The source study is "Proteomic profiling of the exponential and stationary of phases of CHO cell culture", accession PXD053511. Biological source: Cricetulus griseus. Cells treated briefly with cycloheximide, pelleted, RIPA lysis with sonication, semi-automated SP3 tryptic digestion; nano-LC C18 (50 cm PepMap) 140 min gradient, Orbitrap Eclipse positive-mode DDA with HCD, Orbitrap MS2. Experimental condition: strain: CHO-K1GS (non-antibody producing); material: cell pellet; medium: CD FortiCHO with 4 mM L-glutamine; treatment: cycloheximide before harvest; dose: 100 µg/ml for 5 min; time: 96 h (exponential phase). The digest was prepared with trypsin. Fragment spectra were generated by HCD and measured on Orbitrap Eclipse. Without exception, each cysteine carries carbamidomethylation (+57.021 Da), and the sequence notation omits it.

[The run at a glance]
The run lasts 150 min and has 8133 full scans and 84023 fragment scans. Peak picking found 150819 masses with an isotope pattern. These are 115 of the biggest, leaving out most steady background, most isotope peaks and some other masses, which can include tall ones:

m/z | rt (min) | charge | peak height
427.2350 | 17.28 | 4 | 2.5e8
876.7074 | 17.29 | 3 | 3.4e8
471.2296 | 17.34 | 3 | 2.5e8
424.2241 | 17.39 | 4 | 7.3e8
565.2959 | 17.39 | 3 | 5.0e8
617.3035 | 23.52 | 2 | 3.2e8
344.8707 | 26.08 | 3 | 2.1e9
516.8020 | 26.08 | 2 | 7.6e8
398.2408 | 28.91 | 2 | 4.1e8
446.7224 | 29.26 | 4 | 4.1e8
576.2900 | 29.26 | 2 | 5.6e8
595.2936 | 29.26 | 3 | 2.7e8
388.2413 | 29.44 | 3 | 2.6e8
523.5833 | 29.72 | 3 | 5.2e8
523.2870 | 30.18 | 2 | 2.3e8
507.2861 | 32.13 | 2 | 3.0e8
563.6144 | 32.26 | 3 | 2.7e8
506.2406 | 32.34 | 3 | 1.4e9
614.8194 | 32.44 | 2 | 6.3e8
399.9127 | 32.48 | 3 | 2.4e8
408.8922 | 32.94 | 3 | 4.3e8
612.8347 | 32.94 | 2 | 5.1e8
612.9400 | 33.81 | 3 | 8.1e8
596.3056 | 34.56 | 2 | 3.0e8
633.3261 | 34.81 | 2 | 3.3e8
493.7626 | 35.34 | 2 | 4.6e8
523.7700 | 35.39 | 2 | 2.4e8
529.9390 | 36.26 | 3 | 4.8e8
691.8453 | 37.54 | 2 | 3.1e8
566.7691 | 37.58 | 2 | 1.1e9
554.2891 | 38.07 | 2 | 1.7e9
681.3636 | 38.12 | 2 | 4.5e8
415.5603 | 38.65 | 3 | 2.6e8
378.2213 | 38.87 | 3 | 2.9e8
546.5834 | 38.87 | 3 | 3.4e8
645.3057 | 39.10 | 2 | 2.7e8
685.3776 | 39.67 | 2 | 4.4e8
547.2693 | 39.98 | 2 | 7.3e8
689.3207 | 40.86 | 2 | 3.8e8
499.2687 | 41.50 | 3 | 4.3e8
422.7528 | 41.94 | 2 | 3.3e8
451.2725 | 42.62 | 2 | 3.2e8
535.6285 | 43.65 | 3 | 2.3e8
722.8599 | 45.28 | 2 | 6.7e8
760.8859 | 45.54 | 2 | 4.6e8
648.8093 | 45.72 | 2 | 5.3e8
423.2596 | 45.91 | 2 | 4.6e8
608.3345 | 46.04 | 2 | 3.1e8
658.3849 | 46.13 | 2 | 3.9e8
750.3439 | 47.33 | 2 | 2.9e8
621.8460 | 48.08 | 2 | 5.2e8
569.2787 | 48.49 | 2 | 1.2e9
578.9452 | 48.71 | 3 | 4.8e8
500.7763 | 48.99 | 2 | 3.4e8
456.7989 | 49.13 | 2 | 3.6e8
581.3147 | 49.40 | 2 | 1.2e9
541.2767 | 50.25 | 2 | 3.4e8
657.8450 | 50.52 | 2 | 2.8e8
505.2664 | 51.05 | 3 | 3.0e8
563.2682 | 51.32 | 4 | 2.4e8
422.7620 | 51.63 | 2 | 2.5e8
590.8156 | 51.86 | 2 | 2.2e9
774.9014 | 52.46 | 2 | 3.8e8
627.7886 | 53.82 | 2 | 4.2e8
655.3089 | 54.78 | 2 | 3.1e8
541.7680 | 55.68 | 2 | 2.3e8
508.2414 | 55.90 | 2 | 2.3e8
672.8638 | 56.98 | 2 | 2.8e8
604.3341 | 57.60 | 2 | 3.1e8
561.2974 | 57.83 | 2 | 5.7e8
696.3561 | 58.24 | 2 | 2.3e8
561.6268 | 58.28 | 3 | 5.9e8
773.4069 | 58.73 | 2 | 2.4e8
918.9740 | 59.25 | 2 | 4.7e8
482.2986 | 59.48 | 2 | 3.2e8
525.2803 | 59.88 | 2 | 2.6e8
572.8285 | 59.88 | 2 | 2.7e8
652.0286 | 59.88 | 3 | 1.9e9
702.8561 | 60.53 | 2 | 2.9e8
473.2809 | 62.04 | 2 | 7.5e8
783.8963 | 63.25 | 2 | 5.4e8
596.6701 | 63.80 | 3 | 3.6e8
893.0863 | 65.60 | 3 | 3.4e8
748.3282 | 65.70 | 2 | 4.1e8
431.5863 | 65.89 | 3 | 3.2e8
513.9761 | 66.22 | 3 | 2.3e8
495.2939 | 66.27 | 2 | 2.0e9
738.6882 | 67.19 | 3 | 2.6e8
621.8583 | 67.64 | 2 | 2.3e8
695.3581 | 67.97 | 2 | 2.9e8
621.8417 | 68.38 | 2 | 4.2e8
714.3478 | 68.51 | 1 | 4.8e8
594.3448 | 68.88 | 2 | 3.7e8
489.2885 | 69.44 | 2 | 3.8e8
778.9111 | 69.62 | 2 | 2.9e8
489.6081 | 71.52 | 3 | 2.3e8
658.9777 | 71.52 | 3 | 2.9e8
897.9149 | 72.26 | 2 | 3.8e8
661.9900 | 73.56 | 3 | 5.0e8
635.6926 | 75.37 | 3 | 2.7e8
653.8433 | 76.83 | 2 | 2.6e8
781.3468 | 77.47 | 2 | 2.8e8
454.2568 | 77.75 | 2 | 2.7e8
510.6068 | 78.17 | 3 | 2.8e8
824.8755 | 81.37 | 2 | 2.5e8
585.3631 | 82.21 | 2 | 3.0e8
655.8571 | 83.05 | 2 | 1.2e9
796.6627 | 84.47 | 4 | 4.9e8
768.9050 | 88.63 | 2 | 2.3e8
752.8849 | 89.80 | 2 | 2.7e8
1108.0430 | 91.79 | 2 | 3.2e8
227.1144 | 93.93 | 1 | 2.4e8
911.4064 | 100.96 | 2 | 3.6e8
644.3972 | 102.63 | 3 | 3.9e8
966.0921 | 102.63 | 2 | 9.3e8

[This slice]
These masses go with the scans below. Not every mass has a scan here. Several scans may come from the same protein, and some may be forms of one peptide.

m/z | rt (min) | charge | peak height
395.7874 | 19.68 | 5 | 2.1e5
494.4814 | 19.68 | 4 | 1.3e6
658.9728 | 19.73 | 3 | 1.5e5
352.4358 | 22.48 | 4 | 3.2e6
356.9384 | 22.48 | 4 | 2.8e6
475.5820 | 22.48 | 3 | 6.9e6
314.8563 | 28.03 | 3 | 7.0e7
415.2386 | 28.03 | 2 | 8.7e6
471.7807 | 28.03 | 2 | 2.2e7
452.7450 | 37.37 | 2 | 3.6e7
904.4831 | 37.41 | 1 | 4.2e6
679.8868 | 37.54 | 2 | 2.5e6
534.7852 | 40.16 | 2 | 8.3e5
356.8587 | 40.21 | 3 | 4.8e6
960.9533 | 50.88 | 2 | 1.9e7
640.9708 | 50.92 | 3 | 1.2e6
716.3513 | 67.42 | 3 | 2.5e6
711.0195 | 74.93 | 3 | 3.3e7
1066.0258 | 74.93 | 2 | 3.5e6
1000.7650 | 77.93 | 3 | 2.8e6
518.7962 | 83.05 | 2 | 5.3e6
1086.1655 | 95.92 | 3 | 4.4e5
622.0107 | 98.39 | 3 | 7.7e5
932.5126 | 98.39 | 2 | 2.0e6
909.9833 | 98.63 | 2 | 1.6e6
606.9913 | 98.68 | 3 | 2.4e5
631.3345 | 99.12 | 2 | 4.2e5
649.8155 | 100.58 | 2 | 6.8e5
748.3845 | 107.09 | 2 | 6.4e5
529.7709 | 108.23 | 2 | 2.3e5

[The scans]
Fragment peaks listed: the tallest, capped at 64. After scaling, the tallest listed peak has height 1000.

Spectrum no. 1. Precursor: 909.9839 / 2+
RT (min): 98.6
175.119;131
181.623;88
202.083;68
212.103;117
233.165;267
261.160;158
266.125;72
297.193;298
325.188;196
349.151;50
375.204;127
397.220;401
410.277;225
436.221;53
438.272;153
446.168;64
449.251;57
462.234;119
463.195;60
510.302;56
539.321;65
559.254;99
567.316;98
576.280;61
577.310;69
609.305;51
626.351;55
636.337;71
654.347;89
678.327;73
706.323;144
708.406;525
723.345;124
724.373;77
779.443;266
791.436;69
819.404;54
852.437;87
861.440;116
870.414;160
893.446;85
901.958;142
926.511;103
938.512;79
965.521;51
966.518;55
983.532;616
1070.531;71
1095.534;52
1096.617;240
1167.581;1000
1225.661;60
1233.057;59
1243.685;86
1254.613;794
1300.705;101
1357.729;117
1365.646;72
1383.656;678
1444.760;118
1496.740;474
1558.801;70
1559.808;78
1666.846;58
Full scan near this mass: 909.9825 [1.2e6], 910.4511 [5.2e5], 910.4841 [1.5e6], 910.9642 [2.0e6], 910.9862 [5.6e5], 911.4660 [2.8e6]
Interpreted peaks:
397.220: y_3 +HQI
510.302: y_4 +I
708.406: y_6 +PT
779.443: y_7 +A
926.511: y_8 +F
983.532: y_9 +G
1096.617: y_10 +I
1243.685: y_11 +F
1300.705: y_12 +G
1357.729: y_13 +G
1444.760: y_14 +S
1558.801: y_15 +N
261.160: b_2 +FL
375.204: b_3 +N
462.234: b_4 +S
576.280: b_6 +GG
723.345: b_7 +F
893.446: b_9 +IG
1559.808: b_15
965.521: y_9-H2O
559.254: b_6-NH3
706.323: b_7-NH3
819.404: b_8-NH3
233.165: a_2
202.083: internal NS
266.125: internal HQ
349.151: internal SGGF
449.251: internal PTIH
577.310: internal PTIHQ
966.518: y_9-H2O M+1
Proposed peptide: FLNSGGFIGFAPTIHQI 0.99
Protein: procollagen-lysine 5-dioxygenase (A0A8C2MCH2)

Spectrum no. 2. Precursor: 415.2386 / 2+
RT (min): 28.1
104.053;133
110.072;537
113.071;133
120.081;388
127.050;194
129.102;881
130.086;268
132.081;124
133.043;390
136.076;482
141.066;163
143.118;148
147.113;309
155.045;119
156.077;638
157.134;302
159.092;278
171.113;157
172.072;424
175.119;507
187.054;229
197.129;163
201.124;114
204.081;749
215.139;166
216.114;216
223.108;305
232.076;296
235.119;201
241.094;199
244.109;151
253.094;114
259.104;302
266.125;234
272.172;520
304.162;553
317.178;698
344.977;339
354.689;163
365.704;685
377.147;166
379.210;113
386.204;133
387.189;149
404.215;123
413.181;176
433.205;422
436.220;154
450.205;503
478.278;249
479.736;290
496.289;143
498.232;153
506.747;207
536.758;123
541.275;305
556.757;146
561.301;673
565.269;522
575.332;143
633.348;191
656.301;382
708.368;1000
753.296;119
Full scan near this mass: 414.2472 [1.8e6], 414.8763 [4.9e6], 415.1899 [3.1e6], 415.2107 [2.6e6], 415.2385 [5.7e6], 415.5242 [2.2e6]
Interpreted peaks:
156.077: y_1 +H
496.289: y_4 +QLV
633.348: y_5 +H
317.178: y_5(2+)
365.704: y_6(2+) +P
197.129: b_2 +VP
575.332: b_5 +HQL
478.278: y_4-H2O
110.072: H immonium
Proposed peptide: VPHQLVH 0.95
Protein: Cytochrome c oxidase subunit 5B, mitochondrial (LOC100768321, G3H1Q7)

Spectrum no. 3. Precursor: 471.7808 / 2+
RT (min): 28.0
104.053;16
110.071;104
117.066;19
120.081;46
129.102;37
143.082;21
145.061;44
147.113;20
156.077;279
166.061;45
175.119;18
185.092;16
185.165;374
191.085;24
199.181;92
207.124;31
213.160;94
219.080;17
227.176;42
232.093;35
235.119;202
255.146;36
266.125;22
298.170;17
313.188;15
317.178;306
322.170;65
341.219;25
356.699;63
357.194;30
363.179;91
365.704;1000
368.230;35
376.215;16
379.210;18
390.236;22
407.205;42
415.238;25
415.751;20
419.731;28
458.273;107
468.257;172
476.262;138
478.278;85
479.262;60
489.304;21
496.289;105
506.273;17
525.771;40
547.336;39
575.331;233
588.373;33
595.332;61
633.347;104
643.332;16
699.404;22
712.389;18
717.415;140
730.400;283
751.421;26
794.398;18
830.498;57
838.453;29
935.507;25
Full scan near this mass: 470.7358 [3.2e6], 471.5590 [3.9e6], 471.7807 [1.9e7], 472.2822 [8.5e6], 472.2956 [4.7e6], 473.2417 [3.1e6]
Relative to scan 2, this peptide measures about 113.08 Da heavier. The two peak together, so the shorter may have broken off the longer in the ion source. Recurring here: that scan's y_1, y_4, y_5, y_5(2+) and y_6(2+).
Interpreted peaks:
156.077: y_1 +H
255.146: y_2 +V
368.230: y_3 +L
496.289: y_4 +Q
633.347: y_5 +H
317.178: y_5(2+)
730.400: y_6 +P
365.704: y_6(2+)
415.238: y_7(2+) +V
213.160: b_2 +LV
575.331: b_5 +PHQ
478.278: y_4-H2O
479.262: y_4-NH3
357.194: y_6-NH3(2+)
185.165: a_2
547.336: a_5
207.124: internal PH-CO
235.119: internal PH
266.125: internal HQ
341.219: internal QLV
363.179: internal PHQ
379.210: internal HQL
476.262: internal PHQL
110.071: H immonium
Proposed peptide: LVPHQLVH 0.99
Protein: Cytochrome c oxidase subunit 5B, mitochondrial (LOC100768321, G3H1Q7)
Probably mixed in: SGSMDPSGVHPSVR, charge 3, m/z 471.56; its peaks: b_2 145.061, y_1 175.119, b_3 232.093, y_4 458.273, y_5 595.332, y_7 751.421, y_8 838.453, y_9 935.507

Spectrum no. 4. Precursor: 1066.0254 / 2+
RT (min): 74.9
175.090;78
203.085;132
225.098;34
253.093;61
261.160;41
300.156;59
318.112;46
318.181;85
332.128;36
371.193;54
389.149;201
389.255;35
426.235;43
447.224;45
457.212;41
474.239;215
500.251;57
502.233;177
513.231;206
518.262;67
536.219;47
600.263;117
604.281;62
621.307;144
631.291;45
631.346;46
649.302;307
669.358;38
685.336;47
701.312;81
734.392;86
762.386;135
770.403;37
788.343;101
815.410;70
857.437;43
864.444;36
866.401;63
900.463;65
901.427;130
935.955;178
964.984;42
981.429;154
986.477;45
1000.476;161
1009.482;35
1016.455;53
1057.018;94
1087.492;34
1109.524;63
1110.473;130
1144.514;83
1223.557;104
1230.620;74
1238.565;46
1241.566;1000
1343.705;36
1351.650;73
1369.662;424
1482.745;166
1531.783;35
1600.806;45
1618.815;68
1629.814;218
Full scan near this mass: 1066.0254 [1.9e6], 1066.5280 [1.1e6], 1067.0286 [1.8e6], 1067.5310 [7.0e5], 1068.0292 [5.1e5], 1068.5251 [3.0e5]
Interpreted peaks:
513.231: y_4
600.263: y_5 +S
701.312: y_6 +T
788.343: y_7 +S
901.427: y_8 +L
1016.455: y_9 +D
1087.492: y_10 +A
1144.514: y_11 +G
1241.566: y_12 +P
1369.662: y_13 +K
685.336: y_13(2+)
1482.745: y_14 +I
1629.814: y_15 +F
815.410: y_15(2+)
900.463: y_17(2+) +GI
964.984: y_18(2+) +E
203.085: b_2 +AM
332.128: b_3 +E
389.149: b_4 +G
502.233: b_5 +I
649.302: b_6 +F
762.386: b_7 +I
1230.620: b_12
1343.705: b_13 +L
1531.783: b_15 +ST
1618.815: b_16 +S
935.955: b_18(2+) +HD
1000.476: b_19(2+) +E
1223.557: y_12-H2O
1351.650: y_13-H2O
631.291: b_6-H2O
1600.806: b_16-H2O
175.090: a_2
474.239: a_5
621.307: a_6
734.392: a_7
1057.018: precursor-H2O(2+)
225.098: internal SH
253.093: internal HD
261.160: internal IF
300.156: internal EGI
318.112: internal MEG
318.181: internal GIF
389.255: internal FIK
447.224: internal EGIF
Proposed peptide: AMEGIFIKPGADLSTSHDEL 0.99
Protein: Stromal cell-derived factor 2-like 1 (Sdf2l1, A0A8C2MYW4)

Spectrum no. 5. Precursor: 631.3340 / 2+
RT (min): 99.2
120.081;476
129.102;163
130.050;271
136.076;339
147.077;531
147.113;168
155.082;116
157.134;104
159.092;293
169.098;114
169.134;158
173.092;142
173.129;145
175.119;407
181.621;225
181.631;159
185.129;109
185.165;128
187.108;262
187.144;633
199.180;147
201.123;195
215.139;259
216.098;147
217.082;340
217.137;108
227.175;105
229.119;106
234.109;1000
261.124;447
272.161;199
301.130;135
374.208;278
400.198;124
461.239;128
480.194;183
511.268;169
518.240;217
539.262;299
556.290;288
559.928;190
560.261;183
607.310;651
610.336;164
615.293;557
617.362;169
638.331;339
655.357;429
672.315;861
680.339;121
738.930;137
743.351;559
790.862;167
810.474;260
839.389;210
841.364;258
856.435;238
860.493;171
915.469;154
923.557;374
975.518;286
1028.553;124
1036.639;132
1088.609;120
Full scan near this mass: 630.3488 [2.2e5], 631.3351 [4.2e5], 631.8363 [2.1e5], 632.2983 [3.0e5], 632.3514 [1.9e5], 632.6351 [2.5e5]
Interpreted peaks:
147.077: y_1 +Q
234.109: y_2 +S
607.310: y_5 +PYI
556.290: b_5
655.357: b_6 +V
915.469: b_8 +PY
1028.553: b_9 +I
130.050: y_1-NH3
216.098: y_2-H2O
217.082: y_2-NH3
539.262: b_5-NH3
638.331: b_6-NH3
129.102: a_2
374.208: internal PYI
400.198: internal VWN
461.239: internal PYIS
136.076: Y immonium
159.092: W immonium
Proposed peptide: VGVWNVPYISQ 0.99
Protein: procollagen-lysine 5-dioxygenase (A0A8C2MCH2)

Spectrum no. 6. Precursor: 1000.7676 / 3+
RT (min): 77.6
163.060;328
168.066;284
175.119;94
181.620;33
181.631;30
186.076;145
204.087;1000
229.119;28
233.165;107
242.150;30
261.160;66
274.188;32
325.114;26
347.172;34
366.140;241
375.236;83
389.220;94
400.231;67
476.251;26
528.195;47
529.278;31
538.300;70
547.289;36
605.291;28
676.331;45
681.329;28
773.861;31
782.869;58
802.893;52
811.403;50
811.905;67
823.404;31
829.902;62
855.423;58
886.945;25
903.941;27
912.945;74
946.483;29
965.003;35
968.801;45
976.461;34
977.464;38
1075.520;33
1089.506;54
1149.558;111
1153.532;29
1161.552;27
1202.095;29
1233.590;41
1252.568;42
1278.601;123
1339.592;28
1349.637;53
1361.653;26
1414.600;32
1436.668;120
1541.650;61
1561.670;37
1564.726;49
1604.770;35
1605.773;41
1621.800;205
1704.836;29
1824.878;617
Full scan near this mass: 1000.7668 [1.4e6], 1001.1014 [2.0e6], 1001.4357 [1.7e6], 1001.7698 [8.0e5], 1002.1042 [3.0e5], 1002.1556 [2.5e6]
Interpreted peaks:
175.119: y_1 +R
274.188: y_2 +V
375.236: y_3 +T
538.300: y_4 +Y
946.483: y_7 +FFN
1075.520: y_8 +E
1233.590: y_10 +SA
1361.653: y_11 +Q
681.329: y_11(2+)
261.160: b_2 +FL
389.220: b_3 +Q
476.251: b_4 +S
547.289: b_5 +A
676.331: b_6 +E
823.404: b_7 +F
529.278: b_5-H2O
233.165: a_2
168.066: oxonium HexNAc-2H2O
186.076: oxonium HexNAc-H2O
204.087: oxonium HexNAc
366.140: oxonium HexHexNAc
528.195: oxonium Hex2HexNAc
811.403: Y0(2+)
912.945: Y1(2+)
1621.800: Y0
1824.878: Y1
242.150: internal LQ
811.905: Y0(2+) M+1
Proposed peptide: FLQSAEFFN[Glycan:HexNAc2Hex6]YTVR 0.90
Protein: procollagen-lysine 5-dioxygenase (A0A8C2MCH2)

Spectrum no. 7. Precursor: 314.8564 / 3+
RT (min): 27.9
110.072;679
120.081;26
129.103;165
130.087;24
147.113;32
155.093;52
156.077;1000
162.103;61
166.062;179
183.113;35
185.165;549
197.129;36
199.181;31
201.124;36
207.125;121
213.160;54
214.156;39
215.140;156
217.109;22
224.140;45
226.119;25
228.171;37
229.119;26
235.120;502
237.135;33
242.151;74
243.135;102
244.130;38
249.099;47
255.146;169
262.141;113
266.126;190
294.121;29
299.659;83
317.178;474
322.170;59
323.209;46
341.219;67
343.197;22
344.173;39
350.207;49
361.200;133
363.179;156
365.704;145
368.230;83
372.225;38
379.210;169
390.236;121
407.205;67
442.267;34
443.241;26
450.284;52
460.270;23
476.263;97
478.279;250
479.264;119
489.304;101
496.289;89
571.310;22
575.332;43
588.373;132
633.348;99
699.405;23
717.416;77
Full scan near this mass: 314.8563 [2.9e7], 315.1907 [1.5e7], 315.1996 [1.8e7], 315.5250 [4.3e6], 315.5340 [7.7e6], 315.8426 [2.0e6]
The same neutral mass as scan 3, in a different charge state and at about the same time. Recurring here: that scan's b_5, y_1, y_2, y_3, y_4, y_5, y_5(2+) and y_6(2+).
Interpreted peaks:
156.077: y_1 +H
255.146: y_2 +V
368.230: y_3 +L
496.289: y_4 +Q
633.348: y_5 +H
317.178: y_5(2+)
365.704: y_6(2+) +P
213.160: b_2 +LV
224.140: b_4(2+) +PH
575.332: b_5 +Q
237.135: y_2-H2O
478.279: y_4-H2O
479.264: y_4-NH3
185.165: a_2
197.129: internal VP
207.125: internal PH-CO
214.156: internal QL-CO
235.120: internal PH
242.151: internal QL
266.126: internal HQ
341.219: internal QLV
363.179: internal PHQ
379.210: internal HQL
476.263: internal PHQL
110.072: H immonium
Proposed peptide: LVPHQLVH 0.99
Protein: Cytochrome c oxidase subunit 5B, mitochondrial (LOC100768321, G3H1Q7)
Probably mixed in: ILEVVKDK, charge 3, m/z 315.20; its peaks: y_1 147.113, y_2 262.141, y_3 390.236, y_4 489.304, y_5 588.373, y_6 717.416

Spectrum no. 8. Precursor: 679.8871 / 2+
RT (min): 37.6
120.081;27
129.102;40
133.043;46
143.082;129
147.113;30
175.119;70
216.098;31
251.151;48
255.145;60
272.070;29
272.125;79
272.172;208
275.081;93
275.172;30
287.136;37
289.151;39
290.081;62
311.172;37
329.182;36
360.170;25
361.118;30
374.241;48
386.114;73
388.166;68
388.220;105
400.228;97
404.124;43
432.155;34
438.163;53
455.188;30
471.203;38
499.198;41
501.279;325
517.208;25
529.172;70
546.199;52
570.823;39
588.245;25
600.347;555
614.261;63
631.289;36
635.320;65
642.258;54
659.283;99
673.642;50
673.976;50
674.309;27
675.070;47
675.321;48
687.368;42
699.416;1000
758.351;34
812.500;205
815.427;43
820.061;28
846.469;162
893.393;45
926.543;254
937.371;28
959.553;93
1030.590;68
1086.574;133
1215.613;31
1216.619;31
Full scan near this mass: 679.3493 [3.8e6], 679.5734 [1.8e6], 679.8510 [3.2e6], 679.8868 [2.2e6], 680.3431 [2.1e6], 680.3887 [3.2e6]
Interpreted peaks:
147.113: y_1 +K
275.172: y_2 +Q
374.241: y_3 +V
846.469: y_8
959.553: y_9 +L
1030.590: y_10 +A
329.182: b_3 +LSQ
129.102: y_1-H2O
570.823: y_11-H2O(2+)
311.172: b_3-H2O
Proposed peptide: LSQALGNTTVVQK 0.90
Protein: ATP-dependent (S)-NAD(P)H-hydrate dehydratase (Naxd, A0A8C2M7B4)
Probably mixed in: AAECNIVVTQPR, charge 2, m/z 679.35; its peaks: b_2 143.082, y_1 175.119, b_3 272.125, y_2 272.172, y_3 400.228, b_4 432.155, y_4 501.279, b_5 546.199, y_5 600.347, b_6 659.283, y_6 699.416, b_7 758.351, y_7 812.500, y_8 926.543, y_9 1086.574, y_10 1215.613

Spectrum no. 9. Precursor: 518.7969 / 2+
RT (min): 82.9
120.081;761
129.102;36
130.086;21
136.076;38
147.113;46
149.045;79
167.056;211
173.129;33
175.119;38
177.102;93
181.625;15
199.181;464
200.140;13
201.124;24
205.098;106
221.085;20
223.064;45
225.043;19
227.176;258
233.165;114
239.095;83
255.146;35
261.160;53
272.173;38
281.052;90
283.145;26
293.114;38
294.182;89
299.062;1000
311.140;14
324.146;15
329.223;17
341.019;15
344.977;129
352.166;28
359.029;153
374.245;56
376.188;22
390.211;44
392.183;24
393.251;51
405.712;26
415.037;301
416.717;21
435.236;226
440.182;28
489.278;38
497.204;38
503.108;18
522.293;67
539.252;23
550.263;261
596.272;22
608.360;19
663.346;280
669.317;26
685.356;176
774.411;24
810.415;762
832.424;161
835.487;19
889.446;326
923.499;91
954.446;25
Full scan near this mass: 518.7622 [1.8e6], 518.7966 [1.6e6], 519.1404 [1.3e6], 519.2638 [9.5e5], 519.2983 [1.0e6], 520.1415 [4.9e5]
Interpreted peaks:
175.119: y_1 +R
272.173: y_2 +P
435.236: y_3 +Y
550.263: y_4 +D
663.346: y_5 +L
810.415: y_6 +F
405.712: y_6(2+)
923.499: y_7 +L
227.176: b_2 +LL
374.245: b_3 +F
255.146: y_2-NH3
199.181: a_2
233.165: internal LF-CO
261.160: internal LF
376.188: internal FLD
392.183: internal LDY
539.252: internal FLDY
120.081: F immonium
136.076: Y immonium
Proposed peptide: LLFLDYPR 0.99
Protein: procollagen-lysine 5-dioxygenase (A0A8C2MCH2)
Probably mixed in: FGFYEVFK, charge 2, m/z 518.76; its peaks: y_1 147.113, b_2 205.098, y_2 294.182, b_3 352.166, y_3 393.251, y_4 522.293, y_5 685.356, y_6 832.424, y_7 889.446

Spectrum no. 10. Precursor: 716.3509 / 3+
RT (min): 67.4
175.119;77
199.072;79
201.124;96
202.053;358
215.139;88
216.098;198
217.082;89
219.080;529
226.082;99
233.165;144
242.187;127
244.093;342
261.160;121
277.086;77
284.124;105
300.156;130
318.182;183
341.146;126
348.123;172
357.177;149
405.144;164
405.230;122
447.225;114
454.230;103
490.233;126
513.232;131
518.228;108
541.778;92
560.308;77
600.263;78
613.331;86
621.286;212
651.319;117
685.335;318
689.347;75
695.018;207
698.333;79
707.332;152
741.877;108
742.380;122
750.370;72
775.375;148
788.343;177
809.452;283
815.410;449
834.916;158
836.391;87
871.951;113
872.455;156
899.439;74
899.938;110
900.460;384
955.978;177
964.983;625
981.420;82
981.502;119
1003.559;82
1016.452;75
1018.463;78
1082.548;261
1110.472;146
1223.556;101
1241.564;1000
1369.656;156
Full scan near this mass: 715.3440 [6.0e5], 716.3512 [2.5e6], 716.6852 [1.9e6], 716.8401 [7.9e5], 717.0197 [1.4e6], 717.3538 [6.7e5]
Compared with scan 4, the neutral mass is about 15.99 Da heavier. The peaks in common include scan 4's y_7, y_9, y_12, y_13, y_13(2+), y_15(2+), y_17(2+) and y_18(2+). Shifted by that mass: that scan's b_2 to 219.080, b_3 to 348.123, b_4 to 405.144, b_5 to 518.228.
Interpreted peaks:
513.232: y_4
600.263: y_5 +S
788.343: y_7 +ST
1016.452: y_9 +DL
1241.564: y_12 +PGA
621.286: y_12(2+)
1369.656: y_13 +K
685.335: y_13(2+)
741.877: y_14(2+) +I
815.410: y_15(2+) +F
871.951: y_16(2+) +I
900.460: y_17(2+) +G
964.983: y_18(2+) +E
219.080: b_2 +AM[Oxidation]
348.123: b_3 +E
405.144: b_4 +G
518.228: b_5 +I
1223.556: y_12-H2O
955.978: y_18-H2O(2+)
284.124: b_3-CH4SO
341.146: b_4-CH4SO
454.230: b_5-CH4SO
490.233: a_5
695.018: precursor-CH4SO(3+)
201.124: internal LS
233.165: internal IF-CO
242.187: internal IK
244.093: internal GAD
261.160: internal IF
277.086: internal M[Oxidation]E
300.156: internal EGI
318.182: internal GIF
357.177: internal GADL
447.225: internal EGIF
742.380: y_14(2+) M+1
872.455: y_16(2+) M+1
Proposed peptide: AM[Oxidation]EGIFIKPGADLSTSHDEL 0.99
Protein: Stromal cell-derived factor 2-like 1 (Sdf2l1, A0A8C2MYW4)

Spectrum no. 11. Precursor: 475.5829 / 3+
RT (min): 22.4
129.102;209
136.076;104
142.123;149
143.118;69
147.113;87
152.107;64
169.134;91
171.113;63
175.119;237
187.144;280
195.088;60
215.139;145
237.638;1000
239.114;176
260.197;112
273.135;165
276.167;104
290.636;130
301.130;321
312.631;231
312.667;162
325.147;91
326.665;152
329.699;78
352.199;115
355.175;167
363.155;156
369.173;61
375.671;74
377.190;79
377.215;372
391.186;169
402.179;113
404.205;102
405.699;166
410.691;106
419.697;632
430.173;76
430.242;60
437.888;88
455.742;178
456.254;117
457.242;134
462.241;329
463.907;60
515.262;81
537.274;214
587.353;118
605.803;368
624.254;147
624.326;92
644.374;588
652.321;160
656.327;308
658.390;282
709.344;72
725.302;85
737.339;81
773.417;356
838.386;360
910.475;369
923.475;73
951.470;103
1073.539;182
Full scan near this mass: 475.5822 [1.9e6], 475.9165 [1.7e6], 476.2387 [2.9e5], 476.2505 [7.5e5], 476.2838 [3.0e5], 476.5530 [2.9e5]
Interpreted peaks:
175.119: y_1 +R
276.167: y_2 +T
377.215: y_3 +T
237.638: y_4(2+) +P
587.353: y_5 +L
644.374: y_6 +G
773.417: y_7 +E
910.475: y_8 +H
455.742: y_8(2+)
1073.539: y_9 +Y
537.274: y_9(2+)
605.803: y_10(2+) +H
404.205: y_10(3+)
656.327: y_11(2+) +T
437.888: y_11(3+)
215.139: b_2 +LT
352.199: b_3 +H
515.262: b_4 +Y
652.321: b_5 +H
326.665: b_5(2+)
391.186: b_6(2+) +E
838.386: b_7 +G
419.697: b_7(2+)
951.470: b_8 +L
456.254: y_4-H2O
457.242: y_4-NH3
410.691: b_7-H2O(2+)
187.144: a_2
624.326: a_5
923.475: a_8
143.118: internal GL-CO
171.113: internal GL
239.114: internal TH
273.135: internal HY-CO
301.130: internal HY
402.179: internal THY
430.173: internal YHE
136.076: Y immonium
Proposed peptide: LTHYHEGLPTTR 0.99
Protein: procollagen-lysine 5-dioxygenase (A0A8C2MCH2)

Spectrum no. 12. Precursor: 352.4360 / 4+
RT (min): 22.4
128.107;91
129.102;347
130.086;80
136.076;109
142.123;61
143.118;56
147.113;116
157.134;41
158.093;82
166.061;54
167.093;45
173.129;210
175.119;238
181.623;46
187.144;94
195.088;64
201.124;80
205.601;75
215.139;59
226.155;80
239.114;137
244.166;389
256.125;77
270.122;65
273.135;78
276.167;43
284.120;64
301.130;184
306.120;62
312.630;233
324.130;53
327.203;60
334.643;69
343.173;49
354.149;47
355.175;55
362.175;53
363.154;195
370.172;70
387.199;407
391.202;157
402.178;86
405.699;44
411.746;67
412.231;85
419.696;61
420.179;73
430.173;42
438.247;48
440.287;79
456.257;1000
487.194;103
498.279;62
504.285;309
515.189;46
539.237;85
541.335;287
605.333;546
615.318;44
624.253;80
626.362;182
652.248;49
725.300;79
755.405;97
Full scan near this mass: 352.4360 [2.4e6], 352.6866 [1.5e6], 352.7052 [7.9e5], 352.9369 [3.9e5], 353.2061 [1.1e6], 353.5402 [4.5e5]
Compared with scan 11, this peptide measures about 18.01 Da lighter. Shared peaks include that scan's b_2, b_7(2+), y_1 and y_2. Moved by the same mass: scan 11's y_6 to 626.362, y_7 to 755.405.
Interpreted peaks:
175.119: y_1 +R
276.167: y_2 +T
456.257: y_4 +PT[Dehydrated]
626.362: y_6 +GL
755.405: y_7 +E
215.139: b_2 +LT
419.696: b_7(2+)
158.093: y_1-NH3
438.247: y_4-H2O
187.144: a_2
306.120: internal HEG-H2O
324.130: internal HEG
402.178: internal THY
430.173: internal YHE
487.194: internal YHEG
539.237: internal THYH
136.076: Y immonium
Proposed peptide: LTHYHEGLPT[Dehydrated]TR 0.75; LTHYHEGLPTT[Dehydrated]R 0.10
Positional isomers that this scan does not fully resolve.
Protein: procollagen-lysine 5-dioxygenase (A0A8C2MCH2)

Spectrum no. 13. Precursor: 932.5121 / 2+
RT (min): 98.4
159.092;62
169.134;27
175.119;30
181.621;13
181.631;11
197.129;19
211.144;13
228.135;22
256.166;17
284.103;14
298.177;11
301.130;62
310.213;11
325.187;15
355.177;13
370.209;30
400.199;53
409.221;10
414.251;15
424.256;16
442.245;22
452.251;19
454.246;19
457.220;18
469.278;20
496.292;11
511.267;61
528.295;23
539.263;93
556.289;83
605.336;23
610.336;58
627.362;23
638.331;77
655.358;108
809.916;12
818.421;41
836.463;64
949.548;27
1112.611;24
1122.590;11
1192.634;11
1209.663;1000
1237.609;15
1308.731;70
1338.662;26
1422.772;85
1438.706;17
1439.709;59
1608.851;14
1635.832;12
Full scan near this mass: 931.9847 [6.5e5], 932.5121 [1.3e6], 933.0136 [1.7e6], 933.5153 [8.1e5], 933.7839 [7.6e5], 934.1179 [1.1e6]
Against scan 5, the neutral mass is about 602.36 Da heavier. Shared peaks include that scan's b_5 and b_6. Shifted by that mass: scan 5's y_2 to 836.463 (y_7 here), y_5 to 1209.663 (y_10 here).
Interpreted peaks:
175.119: y_1 +R
836.463: y_7
949.548: y_8 +I
1112.611: y_9 +Y
1209.663: y_10 +P
605.336: y_10(2+)
1308.731: y_11 +V
1422.772: y_12 +N
1608.851: y_13 +W
256.166: b_3 +VGV
442.245: b_4 +W
556.289: b_5 +N
655.358: b_6 +V
1192.634: y_10-NH3
539.263: b_5-NH3
638.331: b_6-NH3
414.251: a_4
528.295: a_5
627.362: a_6
169.134: internal VP-CO
197.129: internal VP
301.130: internal WN
400.199: internal VWN
457.220: internal GVWN
159.092: W immonium
Proposed peptide: VGVWNVPYISQAYVIR 0.99
Protein: procollagen-lysine 5-dioxygenase (A0A8C2MCH2)
Probably mixed in: LNPVTTDEDLEIIFSR, charge 2, m/z 931.48; its peaks: b_2 228.135, b_3 325.187, y_3 409.221, b_4 424.256, y_12 1438.706

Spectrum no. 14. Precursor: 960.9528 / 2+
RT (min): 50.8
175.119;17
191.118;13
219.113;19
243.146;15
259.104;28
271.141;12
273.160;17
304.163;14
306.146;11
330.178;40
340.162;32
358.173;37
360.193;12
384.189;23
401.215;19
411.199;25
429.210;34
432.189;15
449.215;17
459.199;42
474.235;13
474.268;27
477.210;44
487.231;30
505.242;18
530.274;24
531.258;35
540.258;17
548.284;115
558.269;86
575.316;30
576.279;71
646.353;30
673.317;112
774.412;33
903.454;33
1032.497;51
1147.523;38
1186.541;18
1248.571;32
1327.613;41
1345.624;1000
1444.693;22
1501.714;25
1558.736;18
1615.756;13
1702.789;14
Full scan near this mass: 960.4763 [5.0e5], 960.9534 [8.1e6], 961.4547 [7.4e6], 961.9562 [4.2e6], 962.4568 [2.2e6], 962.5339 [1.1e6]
Interpreted peaks:
175.119: y_1 +R
304.163: y_2 +E
474.268: y_4 +GL
575.316: y_5 +T
646.353: y_6 +A
774.412: y_7 +Q
903.454: y_8 +E
1032.497: y_9 +E
1147.523: y_10 +D
1248.571: y_11 +T
1345.624: y_12 +P
673.317: y_12(2+)
1444.693: y_13 +V
1501.714: y_14 +G
1558.736: y_15 +G
1615.756: y_16 +G
1702.789: y_17 +S
219.113: b_2 +FA
306.146: b_3 +S
477.210: b_6 +GGG
576.279: b_7 +V
1327.613: y_12-H2O
459.199: b_6-H2O
558.269: b_7-H2O
191.118: a_2
449.215: a_6
548.284: a_7
259.104: internal SGGG
271.141: internal GGGV
358.173: internal QATG
Proposed peptide: FASGGGVPTDEEQATGLER 0.99
Protein: Cytochrome c oxidase subunit 5B, mitochondrial (LOC100768321, G3H1Q7)

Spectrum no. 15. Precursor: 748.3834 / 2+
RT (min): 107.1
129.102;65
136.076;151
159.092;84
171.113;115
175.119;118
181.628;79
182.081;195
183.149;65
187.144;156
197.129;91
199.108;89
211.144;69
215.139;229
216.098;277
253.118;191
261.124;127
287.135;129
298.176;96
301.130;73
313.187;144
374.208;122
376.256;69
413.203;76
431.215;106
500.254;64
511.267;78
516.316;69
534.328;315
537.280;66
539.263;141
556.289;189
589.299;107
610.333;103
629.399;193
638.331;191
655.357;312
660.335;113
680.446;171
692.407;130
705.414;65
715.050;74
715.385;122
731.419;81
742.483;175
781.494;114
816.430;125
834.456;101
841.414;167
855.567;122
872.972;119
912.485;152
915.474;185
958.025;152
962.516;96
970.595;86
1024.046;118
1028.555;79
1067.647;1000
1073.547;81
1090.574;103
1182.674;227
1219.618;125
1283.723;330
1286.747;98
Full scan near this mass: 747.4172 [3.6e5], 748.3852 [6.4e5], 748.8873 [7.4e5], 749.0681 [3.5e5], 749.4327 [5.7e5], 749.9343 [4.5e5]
Against scan 5, this peptide measures about 234.10 Da heavier. The peaks in common include that scan's b_5, b_6, b_8 and b_9. Shifted by that mass: scan 5's y_5 to 841.414 (y_7 here).
Interpreted peaks:
182.081: y_1 +Y
253.118: y_2 +A
841.414: y_7
556.289: b_5
655.357: b_6 +V
915.474: b_8 +PY
1028.555: b_9 +I
539.263: b_5-NH3
638.331: b_6-NH3
129.102: a_2
287.135: internal SQA
374.208: internal PYI
589.299: internal PYISQ
660.335: internal PYISQA
136.076: Y immonium
159.092: W immonium
Proposed peptide: VGVWNVPYISQAY 0.99
Protein: procollagen-lysine 5-dioxygenase (A0A8C2MCH2)

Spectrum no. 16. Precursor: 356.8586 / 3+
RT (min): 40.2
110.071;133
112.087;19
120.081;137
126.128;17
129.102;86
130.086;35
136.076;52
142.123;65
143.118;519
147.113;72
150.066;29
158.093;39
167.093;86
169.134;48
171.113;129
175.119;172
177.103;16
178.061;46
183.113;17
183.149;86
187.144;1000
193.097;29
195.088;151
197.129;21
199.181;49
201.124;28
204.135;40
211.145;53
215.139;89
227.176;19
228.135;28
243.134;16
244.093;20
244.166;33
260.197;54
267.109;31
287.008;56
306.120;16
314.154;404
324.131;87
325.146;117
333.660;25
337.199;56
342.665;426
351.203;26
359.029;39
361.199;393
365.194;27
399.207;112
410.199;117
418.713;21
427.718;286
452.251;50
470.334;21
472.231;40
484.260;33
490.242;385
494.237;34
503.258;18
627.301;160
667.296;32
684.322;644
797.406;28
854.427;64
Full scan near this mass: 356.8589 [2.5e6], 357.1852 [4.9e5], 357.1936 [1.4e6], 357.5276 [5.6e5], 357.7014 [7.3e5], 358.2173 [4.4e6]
Interpreted peaks:
175.119: y_1 +R
361.199: y_2 +W
490.242: y_3 +E
627.301: y_4 +H
314.154: y_4(2+)
684.322: y_5 +G
342.665: y_5(2+)
797.406: y_6 +L
399.207: y_6(2+)
854.427: y_7 +G
427.718: y_7(2+)
484.260: y_8(2+) +L
215.139: b_2 +TL
158.093: y_1-NH3
472.231: y_3-H2O
667.296: y_5-NH3
333.660: y_5-H2O(2+)
418.713: y_7-H2O(2+)
197.129: b_2-H2O
187.144: a_2
244.166: a_3
143.118: internal LG-CO
167.093: internal GH-CO
171.113: internal LG
195.088: internal GH
228.135: internal GLG
267.109: internal HE
306.120: internal GHE-H2O
324.131: internal GHE
365.194: internal GLGH
110.071: H immonium
112.087: R-NH3 immonium
Proposed peptide: TLGLGHEWR 0.99
Protein: procollagen-lysine 5-dioxygenase (A0A8C2MCH2)

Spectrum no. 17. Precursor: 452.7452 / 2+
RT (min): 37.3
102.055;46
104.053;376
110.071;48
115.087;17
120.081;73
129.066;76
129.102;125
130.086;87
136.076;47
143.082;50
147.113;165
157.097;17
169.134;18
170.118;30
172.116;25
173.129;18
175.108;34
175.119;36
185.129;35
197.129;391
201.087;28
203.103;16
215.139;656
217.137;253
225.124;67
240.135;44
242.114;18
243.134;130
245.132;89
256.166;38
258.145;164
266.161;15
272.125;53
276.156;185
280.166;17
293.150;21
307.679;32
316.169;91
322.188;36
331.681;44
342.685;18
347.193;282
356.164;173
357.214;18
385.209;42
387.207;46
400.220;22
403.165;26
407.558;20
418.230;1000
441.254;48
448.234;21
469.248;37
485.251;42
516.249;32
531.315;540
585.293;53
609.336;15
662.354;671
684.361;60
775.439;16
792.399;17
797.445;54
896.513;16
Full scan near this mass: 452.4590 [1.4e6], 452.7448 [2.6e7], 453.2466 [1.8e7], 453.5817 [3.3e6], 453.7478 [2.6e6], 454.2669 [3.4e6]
Interpreted peaks:
147.113: y_1 +K
276.156: y_2 +E
347.193: y_3 +A
418.230: y_4 +A
531.315: y_5 +I
266.161: y_5(2+)
662.354: y_6 +M
331.681: y_6(2+)
775.439: y_7 +I
243.134: b_2 +EI
129.102: y_1-H2O
130.086: y_1-NH3
258.145: y_2-H2O
400.220: y_4-H2O
225.124: b_2-H2O
356.164: b_3-H2O
469.248: b_4-H2O
102.055: a_1
215.139: a_2
115.087: internal AA-CO
143.082: internal AA
185.129: internal IA
201.087: internal AE
217.137: internal IM-CO
245.132: internal IM
256.166: internal IAA
272.125: internal AAE
316.169: internal MIA
385.209: internal IAAE
387.207: internal MIAA
104.053: M immonium
Proposed peptide: EIMIAAEK 0.99
Protein: Cytochrome c oxidase subunit 5B, mitochondrial (LOC100768321, G3H1Q7)
Probably mixed in: TTTSAVIVHCLR, charge 3, m/z 453.25; its peaks: y_1 175.119, b_2 203.103, y_3 448.234, y_4 585.293, y_5 684.361, y_6 797.445, y_7 896.513

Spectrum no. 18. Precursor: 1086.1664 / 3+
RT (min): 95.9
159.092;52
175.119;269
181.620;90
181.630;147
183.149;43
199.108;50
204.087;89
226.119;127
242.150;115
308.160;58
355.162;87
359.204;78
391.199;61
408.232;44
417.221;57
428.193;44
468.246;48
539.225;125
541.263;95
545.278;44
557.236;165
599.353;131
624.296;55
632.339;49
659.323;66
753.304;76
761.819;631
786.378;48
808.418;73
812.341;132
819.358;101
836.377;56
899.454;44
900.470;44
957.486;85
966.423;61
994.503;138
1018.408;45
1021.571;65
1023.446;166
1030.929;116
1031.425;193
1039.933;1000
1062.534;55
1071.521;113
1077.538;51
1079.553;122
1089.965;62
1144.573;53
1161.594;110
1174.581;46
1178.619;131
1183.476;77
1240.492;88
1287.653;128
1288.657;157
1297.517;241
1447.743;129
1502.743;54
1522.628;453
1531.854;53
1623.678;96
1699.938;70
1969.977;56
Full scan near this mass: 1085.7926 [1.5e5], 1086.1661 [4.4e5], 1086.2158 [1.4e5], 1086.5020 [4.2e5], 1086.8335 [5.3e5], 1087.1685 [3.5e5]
Interpreted peaks:
175.119: y_1 +R
417.221: y_3 +NQ
545.278: y_4 +Q
659.323: y_5 +N
819.358: y_6 +C
966.423: y_7 +F
1023.446: y_8 +G
1183.476: y_9 +C
1240.492: y_10 +G
1297.517: y_11 +G
1522.628: y_13 +PQ
761.819: y_13(2+)
1623.678: y_14 +T
812.341: y_14(2+)
1039.933: y_18(2+)
242.150: b_2 +LQ
632.339: b_5 +LNY
1079.553: b_9
1178.619: b_10 +V
753.304: y_13-NH3(2+)
1030.929: y_18-H2O(2+)
1031.425: y_18-NH3(2+)
1062.534: b_9-NH3
1161.594: b_10-NH3
199.108: internal TP
226.119: internal PQ
391.199: internal LNY
557.236: internal PN[Deamidated]GWT
159.092: W immonium
Proposed peptide: LQLNYLGNYVPN[Deamidated]GWTPQGGCGFCNQNQR 0.90
Protein: procollagen-lysine 5-dioxygenase (A0A8C2MCH2)

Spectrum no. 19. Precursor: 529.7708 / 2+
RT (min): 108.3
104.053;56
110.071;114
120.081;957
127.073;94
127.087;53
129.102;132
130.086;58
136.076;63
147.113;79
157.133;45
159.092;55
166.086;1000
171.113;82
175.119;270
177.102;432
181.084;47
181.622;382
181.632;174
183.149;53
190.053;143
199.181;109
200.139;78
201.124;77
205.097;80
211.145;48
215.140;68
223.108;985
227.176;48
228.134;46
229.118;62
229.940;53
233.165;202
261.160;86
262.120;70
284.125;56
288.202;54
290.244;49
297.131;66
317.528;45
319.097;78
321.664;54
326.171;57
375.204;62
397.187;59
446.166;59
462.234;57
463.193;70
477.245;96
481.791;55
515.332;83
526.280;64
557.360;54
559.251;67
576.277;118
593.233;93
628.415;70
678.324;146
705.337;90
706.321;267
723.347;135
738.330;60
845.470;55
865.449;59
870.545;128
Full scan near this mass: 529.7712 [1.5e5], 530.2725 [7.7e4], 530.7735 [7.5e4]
Relative to scan 1, this peptide measures about 760.43 Da lighter. The peaks in common include scan 1's b_2, b_3, b_4, b_6 and b_7. Moved by the same mass: that scan's y_8 to 166.086 (y_1 here), y_9 to 223.108 (y_2 here).
Interpreted peaks:
166.086: y_1 +F
223.108: y_2 +G
261.160: b_2 +FL
375.204: b_3 +N
462.234: b_4 +S
576.277: b_6 +GG
723.347: b_7 +F
205.097: y_2-H2O
559.251: b_6-NH3
705.337: b_7-H2O
706.321: b_7-NH3
233.165: a_2
171.113: internal IG
200.139: internal LN-CO
228.134: internal LN
262.120: internal GGF
120.081: F immonium
Proposed peptide: FLNSGGFIGF 0.99
Protein: procollagen-lysine 5-dioxygenase (A0A8C2MCH2)

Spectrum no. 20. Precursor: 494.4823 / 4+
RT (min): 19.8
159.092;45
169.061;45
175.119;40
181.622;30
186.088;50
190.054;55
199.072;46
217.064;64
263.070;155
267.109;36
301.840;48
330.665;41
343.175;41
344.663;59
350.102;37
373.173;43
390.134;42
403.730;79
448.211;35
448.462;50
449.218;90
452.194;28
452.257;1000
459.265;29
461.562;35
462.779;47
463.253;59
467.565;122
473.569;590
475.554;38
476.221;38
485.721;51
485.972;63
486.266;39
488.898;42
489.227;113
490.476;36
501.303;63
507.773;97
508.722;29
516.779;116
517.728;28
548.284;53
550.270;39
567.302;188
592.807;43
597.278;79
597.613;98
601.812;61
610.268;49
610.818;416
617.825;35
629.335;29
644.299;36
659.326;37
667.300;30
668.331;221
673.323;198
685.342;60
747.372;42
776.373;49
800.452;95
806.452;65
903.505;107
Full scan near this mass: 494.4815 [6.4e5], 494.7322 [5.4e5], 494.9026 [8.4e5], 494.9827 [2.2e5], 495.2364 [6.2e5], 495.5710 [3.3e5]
Interpreted peaks:
548.284: y_4
685.342: y_5 +H
343.175: y_5(2+)
550.270: y_10(2+)
644.299: y_12(2+) +GM
475.554: y_13(3+) +H
597.278: y_16(3+) +HEV
448.211: y_16(4+)
186.088: b_2 +GQ
452.194: b_4 +HE
344.663: b_6(2+) +VH
373.173: b_7(2+) +G
517.728: b_10(2+) +MAS
610.268: b_12(2+) +AN
169.061: b_2-NH3
508.722: b_10-H2O(2+)
159.092: W immonium
448.462: y_16(4+) M+1
597.613: y_16(3+) M+1
Proposed peptide: GQHEVHGMASANAHNTWK 0.90
Protein: Stromal cell-derived factor 2-like 1 (Sdf2l1, A0A8C2MYW4)

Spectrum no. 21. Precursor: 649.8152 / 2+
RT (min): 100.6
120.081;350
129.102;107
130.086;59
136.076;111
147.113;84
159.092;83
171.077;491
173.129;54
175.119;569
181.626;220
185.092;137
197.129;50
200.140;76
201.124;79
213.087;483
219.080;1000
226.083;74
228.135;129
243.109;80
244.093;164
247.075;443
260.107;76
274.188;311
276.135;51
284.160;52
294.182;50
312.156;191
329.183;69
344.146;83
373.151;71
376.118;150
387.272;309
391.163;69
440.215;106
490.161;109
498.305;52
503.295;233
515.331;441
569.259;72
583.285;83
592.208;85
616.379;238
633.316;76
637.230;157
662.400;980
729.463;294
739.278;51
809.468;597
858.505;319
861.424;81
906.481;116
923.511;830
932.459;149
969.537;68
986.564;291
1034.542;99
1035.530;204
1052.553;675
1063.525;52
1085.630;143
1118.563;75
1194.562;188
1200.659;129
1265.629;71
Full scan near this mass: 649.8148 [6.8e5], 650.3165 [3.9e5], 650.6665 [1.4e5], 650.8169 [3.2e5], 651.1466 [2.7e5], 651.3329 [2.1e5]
Interpreted peaks:
175.119: y_1 +R
274.188: y_2 +V
387.272: y_3 +L
515.331: y_4 +Q
662.400: y_5 +F
809.468: y_6 +F
923.511: y_7 +N
1052.553: y_8 +E
247.075: b_2 +DM
376.118: b_3 +E
490.161: b_4 +N
637.230: b_5 +F
498.305: y_4-NH3
906.481: y_7-NH3
1034.542: y_8-H2O
1035.530: y_8-NH3
219.080: a_2
226.083: internal EN-H2O
244.093: internal EN
276.135: internal FQ
373.151: internal ENF-H2O
391.163: internal ENF
120.081: F immonium
Proposed peptide: DMENFFQLVR 0.99
Protein: ATP-dependent (S)-NAD(P)H-hydrate dehydratase (Naxd, A0A8C2M7B4)

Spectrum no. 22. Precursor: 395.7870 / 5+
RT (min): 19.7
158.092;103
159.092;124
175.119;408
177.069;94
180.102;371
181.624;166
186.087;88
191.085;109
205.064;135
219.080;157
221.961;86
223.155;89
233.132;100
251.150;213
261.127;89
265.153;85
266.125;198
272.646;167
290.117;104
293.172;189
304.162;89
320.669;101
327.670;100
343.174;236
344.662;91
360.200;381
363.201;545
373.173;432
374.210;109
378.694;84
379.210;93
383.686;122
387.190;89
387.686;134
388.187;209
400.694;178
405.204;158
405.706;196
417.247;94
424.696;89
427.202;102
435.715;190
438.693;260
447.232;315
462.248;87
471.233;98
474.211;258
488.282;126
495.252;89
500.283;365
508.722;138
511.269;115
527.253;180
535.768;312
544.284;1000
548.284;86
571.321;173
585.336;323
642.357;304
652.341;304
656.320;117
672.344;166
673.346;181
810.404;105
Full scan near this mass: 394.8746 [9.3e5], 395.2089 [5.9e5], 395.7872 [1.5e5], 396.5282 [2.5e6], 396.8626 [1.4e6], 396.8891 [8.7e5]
The same neutral mass as scan 20, in a different charge state and at about the same time. The peaks in common include scan 20's b_2, b_6(2+), b_7(2+), y_4 and y_5(2+).
Interpreted peaks:
548.284: y_4
343.174: y_5(2+) +H
378.694: y_6(2+) +A
435.715: y_7(2+) +N
471.233: y_8(2+) +A
186.087: b_2 +GQ
344.662: b_6(2+)
373.173: b_7(2+) +G
438.693: b_8(2+) +M
474.211: b_9(2+) +A
427.202: y_7-NH3(2+)
508.722: b_10-H2O(2+)
158.092: a_2
159.092: W immonium
Proposed peptide: GQHEVHGMASANAHNTWK 0.99
Protein: Stromal cell-derived factor 2-like 1 (Sdf2l1, A0A8C2MYW4)
Probably mixed in: IM[Oxidation]IHQPSGGAR, charge 3, m/z 394.87; its peaks: y_1 175.119, b_2 261.127, y_4 360.200, b_3 374.210, y_5 447.232, b_4 511.269, y_6 544.284, y_7 672.344

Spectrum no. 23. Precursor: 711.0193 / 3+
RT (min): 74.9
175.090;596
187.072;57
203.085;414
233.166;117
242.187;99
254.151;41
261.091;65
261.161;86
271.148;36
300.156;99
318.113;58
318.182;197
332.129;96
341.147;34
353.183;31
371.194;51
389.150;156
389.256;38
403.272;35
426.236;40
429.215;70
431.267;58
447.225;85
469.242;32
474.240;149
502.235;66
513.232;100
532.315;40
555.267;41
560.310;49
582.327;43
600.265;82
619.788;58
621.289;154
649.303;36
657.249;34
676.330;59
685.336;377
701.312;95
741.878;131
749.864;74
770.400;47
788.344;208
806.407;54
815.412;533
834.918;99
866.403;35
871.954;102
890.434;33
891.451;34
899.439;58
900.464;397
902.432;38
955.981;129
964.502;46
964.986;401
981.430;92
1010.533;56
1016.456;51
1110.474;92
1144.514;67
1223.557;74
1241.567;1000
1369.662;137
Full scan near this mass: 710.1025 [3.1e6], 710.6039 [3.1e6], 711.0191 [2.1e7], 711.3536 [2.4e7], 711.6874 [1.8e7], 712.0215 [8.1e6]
Same neutral mass as scan 4, in a different charge state and at about the same time. The peaks in common include scan 4's y_9, y_11, y_12, y_13, y_13(2+), y_15(2+), y_17(2+) and y_18(2+).
Interpreted peaks:
513.232: y_4
600.265: y_5 +S
701.312: y_6 +T
788.344: y_7 +S
1016.456: y_9 +DL
1144.514: y_11 +GA
1241.567: y_12 +P
621.289: y_12(2+)
1369.662: y_13 +K
685.336: y_13(2+)
741.878: y_14(2+) +I
815.412: y_15(2+) +F
871.954: y_16(2+) +I
900.464: y_17(2+) +G
964.986: y_18(2+) +E
203.085: b_2 +AM
332.129: b_3 +E
389.150: b_4 +G
502.235: b_5 +I
649.303: b_6 +F
1223.557: y_12-H2O
676.330: y_13-H2O(2+)
806.407: y_15-H2O(2+)
891.451: y_17-H2O(2+)
955.981: y_18-H2O(2+)
175.090: a_2
474.240: a_5
187.072: internal EG
233.166: internal IF-CO
242.187: internal IK
261.091: internal ME
261.161: internal IF
300.156: internal EGI
318.113: internal MEG
318.182: internal GIF
341.147: internal PGAD
389.256: internal FIK
431.267: internal GIFI
447.225: internal EGIF
Proposed peptide: AMEGIFIKPGADLSTSHDEL 0.99
Protein: Stromal cell-derived factor 2-like 1 (Sdf2l1, A0A8C2MYW4)

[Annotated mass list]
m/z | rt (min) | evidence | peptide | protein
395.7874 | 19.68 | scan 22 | GQHEVHGMASANAHNTWK | Sdf2l1
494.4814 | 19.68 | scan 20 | GQHEVHGMASANAHNTWK | Sdf2l1
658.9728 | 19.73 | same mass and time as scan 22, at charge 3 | GQHEVHGMASANAHNTWK | Sdf2l1
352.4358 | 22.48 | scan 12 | LTHYHEGLPT[Dehydrated]TR (site uncertain) | procollagen-lysine 5-dioxygenase (A0A8C2MCH2)
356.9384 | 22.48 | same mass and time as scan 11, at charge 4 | LTHYHEGLPTTR | procollagen-lysine 5-dioxygenase (A0A8C2MCH2)
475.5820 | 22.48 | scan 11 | LTHYHEGLPTTR | procollagen-lysine 5-dioxygenase (A0A8C2MCH2)
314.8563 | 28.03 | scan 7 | LVPHQLVH | Cytochrome c oxidase subunit 5B, mitochondrial (G3H1Q7)
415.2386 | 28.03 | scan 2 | VPHQLVH | Cytochrome c oxidase subunit 5B, mitochondrial (G3H1Q7)
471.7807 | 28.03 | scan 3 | LVPHQLVH | Cytochrome c oxidase subunit 5B, mitochondrial (G3H1Q7)
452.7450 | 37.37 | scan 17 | EIMIAAEK | Cytochrome c oxidase subunit 5B, mitochondrial (G3H1Q7)
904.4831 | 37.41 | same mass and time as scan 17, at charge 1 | EIMIAAEK | Cytochrome c oxidase subunit 5B, mitochondrial (G3H1Q7)
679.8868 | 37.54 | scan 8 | LSQALGNTTVVQK | Naxd
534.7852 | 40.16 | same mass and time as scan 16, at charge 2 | TLGLGHEWR | procollagen-lysine 5-dioxygenase (A0A8C2MCH2)
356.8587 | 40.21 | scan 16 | TLGLGHEWR | procollagen-lysine 5-dioxygenase (A0A8C2MCH2)
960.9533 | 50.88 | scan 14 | FASGGGVPTDEEQATGLER | Cytochrome c oxidase subunit 5B, mitochondrial (G3H1Q7)
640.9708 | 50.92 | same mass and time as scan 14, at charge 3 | FASGGGVPTDEEQATGLER | Cytochrome c oxidase subunit 5B, mitochondrial (G3H1Q7)
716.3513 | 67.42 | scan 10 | AM[Oxidation]EGIFIKPGADLSTSHDEL | Sdf2l1
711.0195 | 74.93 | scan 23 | AMEGIFIKPGADLSTSHDEL | Sdf2l1
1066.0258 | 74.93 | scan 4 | AMEGIFIKPGADLSTSHDEL | Sdf2l1
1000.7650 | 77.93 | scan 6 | FLQSAEFFN[Glycan:HexNAc2Hex6]YTVR | procollagen-lysine 5-dioxygenase (A0A8C2MCH2)
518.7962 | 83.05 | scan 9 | LLFLDYPR | procollagen-lysine 5-dioxygenase (A0A8C2MCH2)
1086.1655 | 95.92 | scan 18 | LQLNYLGNYVPN[Deamidated]GWTPQGGCGFCNQNQR | procollagen-lysine 5-dioxygenase (A0A8C2MCH2)
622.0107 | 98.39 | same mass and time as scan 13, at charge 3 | VGVWNVPYISQAYVIR | procollagen-lysine 5-dioxygenase (A0A8C2MCH2)
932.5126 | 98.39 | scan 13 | VGVWNVPYISQAYVIR | procollagen-lysine 5-dioxygenase (A0A8C2MCH2)
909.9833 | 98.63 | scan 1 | FLNSGGFIGFAPTIHQI | procollagen-lysine 5-dioxygenase (A0A8C2MCH2)
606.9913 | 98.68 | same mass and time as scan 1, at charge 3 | FLNSGGFIGFAPTIHQI | procollagen-lysine 5-dioxygenase (A0A8C2MCH2)
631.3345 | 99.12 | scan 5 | VGVWNVPYISQ | procollagen-lysine 5-dioxygenase (A0A8C2MCH2)
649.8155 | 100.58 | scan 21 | DMENFFQLVR | Naxd
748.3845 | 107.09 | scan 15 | VGVWNVPYISQAY | procollagen-lysine 5-dioxygenase (A0A8C2MCH2)
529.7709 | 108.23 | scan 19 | FLNSGGFIGF | procollagen-lysine 5-dioxygenase (A0A8C2MCH2)

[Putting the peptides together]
- Scans 1, 5, 6, 9, 11, 12, 13, 15, 16, 18 and 19: 10 peptides of procollagen-lysine 5-dioxygenase (A0A8C2MCH2). These scans cover residues 59-80, 167-183, 264-291, 322-329, 428-443 and 690-701 of its 713 residues.
- Scans 2, 3, 7, 14 and 17: 4 peptides of Cytochrome c oxidase subunit 5B, mitochondrial (LOC100768321, G3H1Q7). These scans cover residues 31-57 and 122-129 of its 129 residues.
- Scans 4, 10, 20, 22 and 23: 2 peptides of Stromal cell-derived factor 2-like 1 (Sdf2l1, A0A8C2MYW4). These scans cover residues 183-220 of its 220 residues.
- Scans 8 and 21: 2 peptides of ATP-dependent (S)-NAD(P)H-hydrate dehydratase (Naxd, A0A8C2M7B4). These scans cover residues 70-79 and 255-267 of its 368 residues.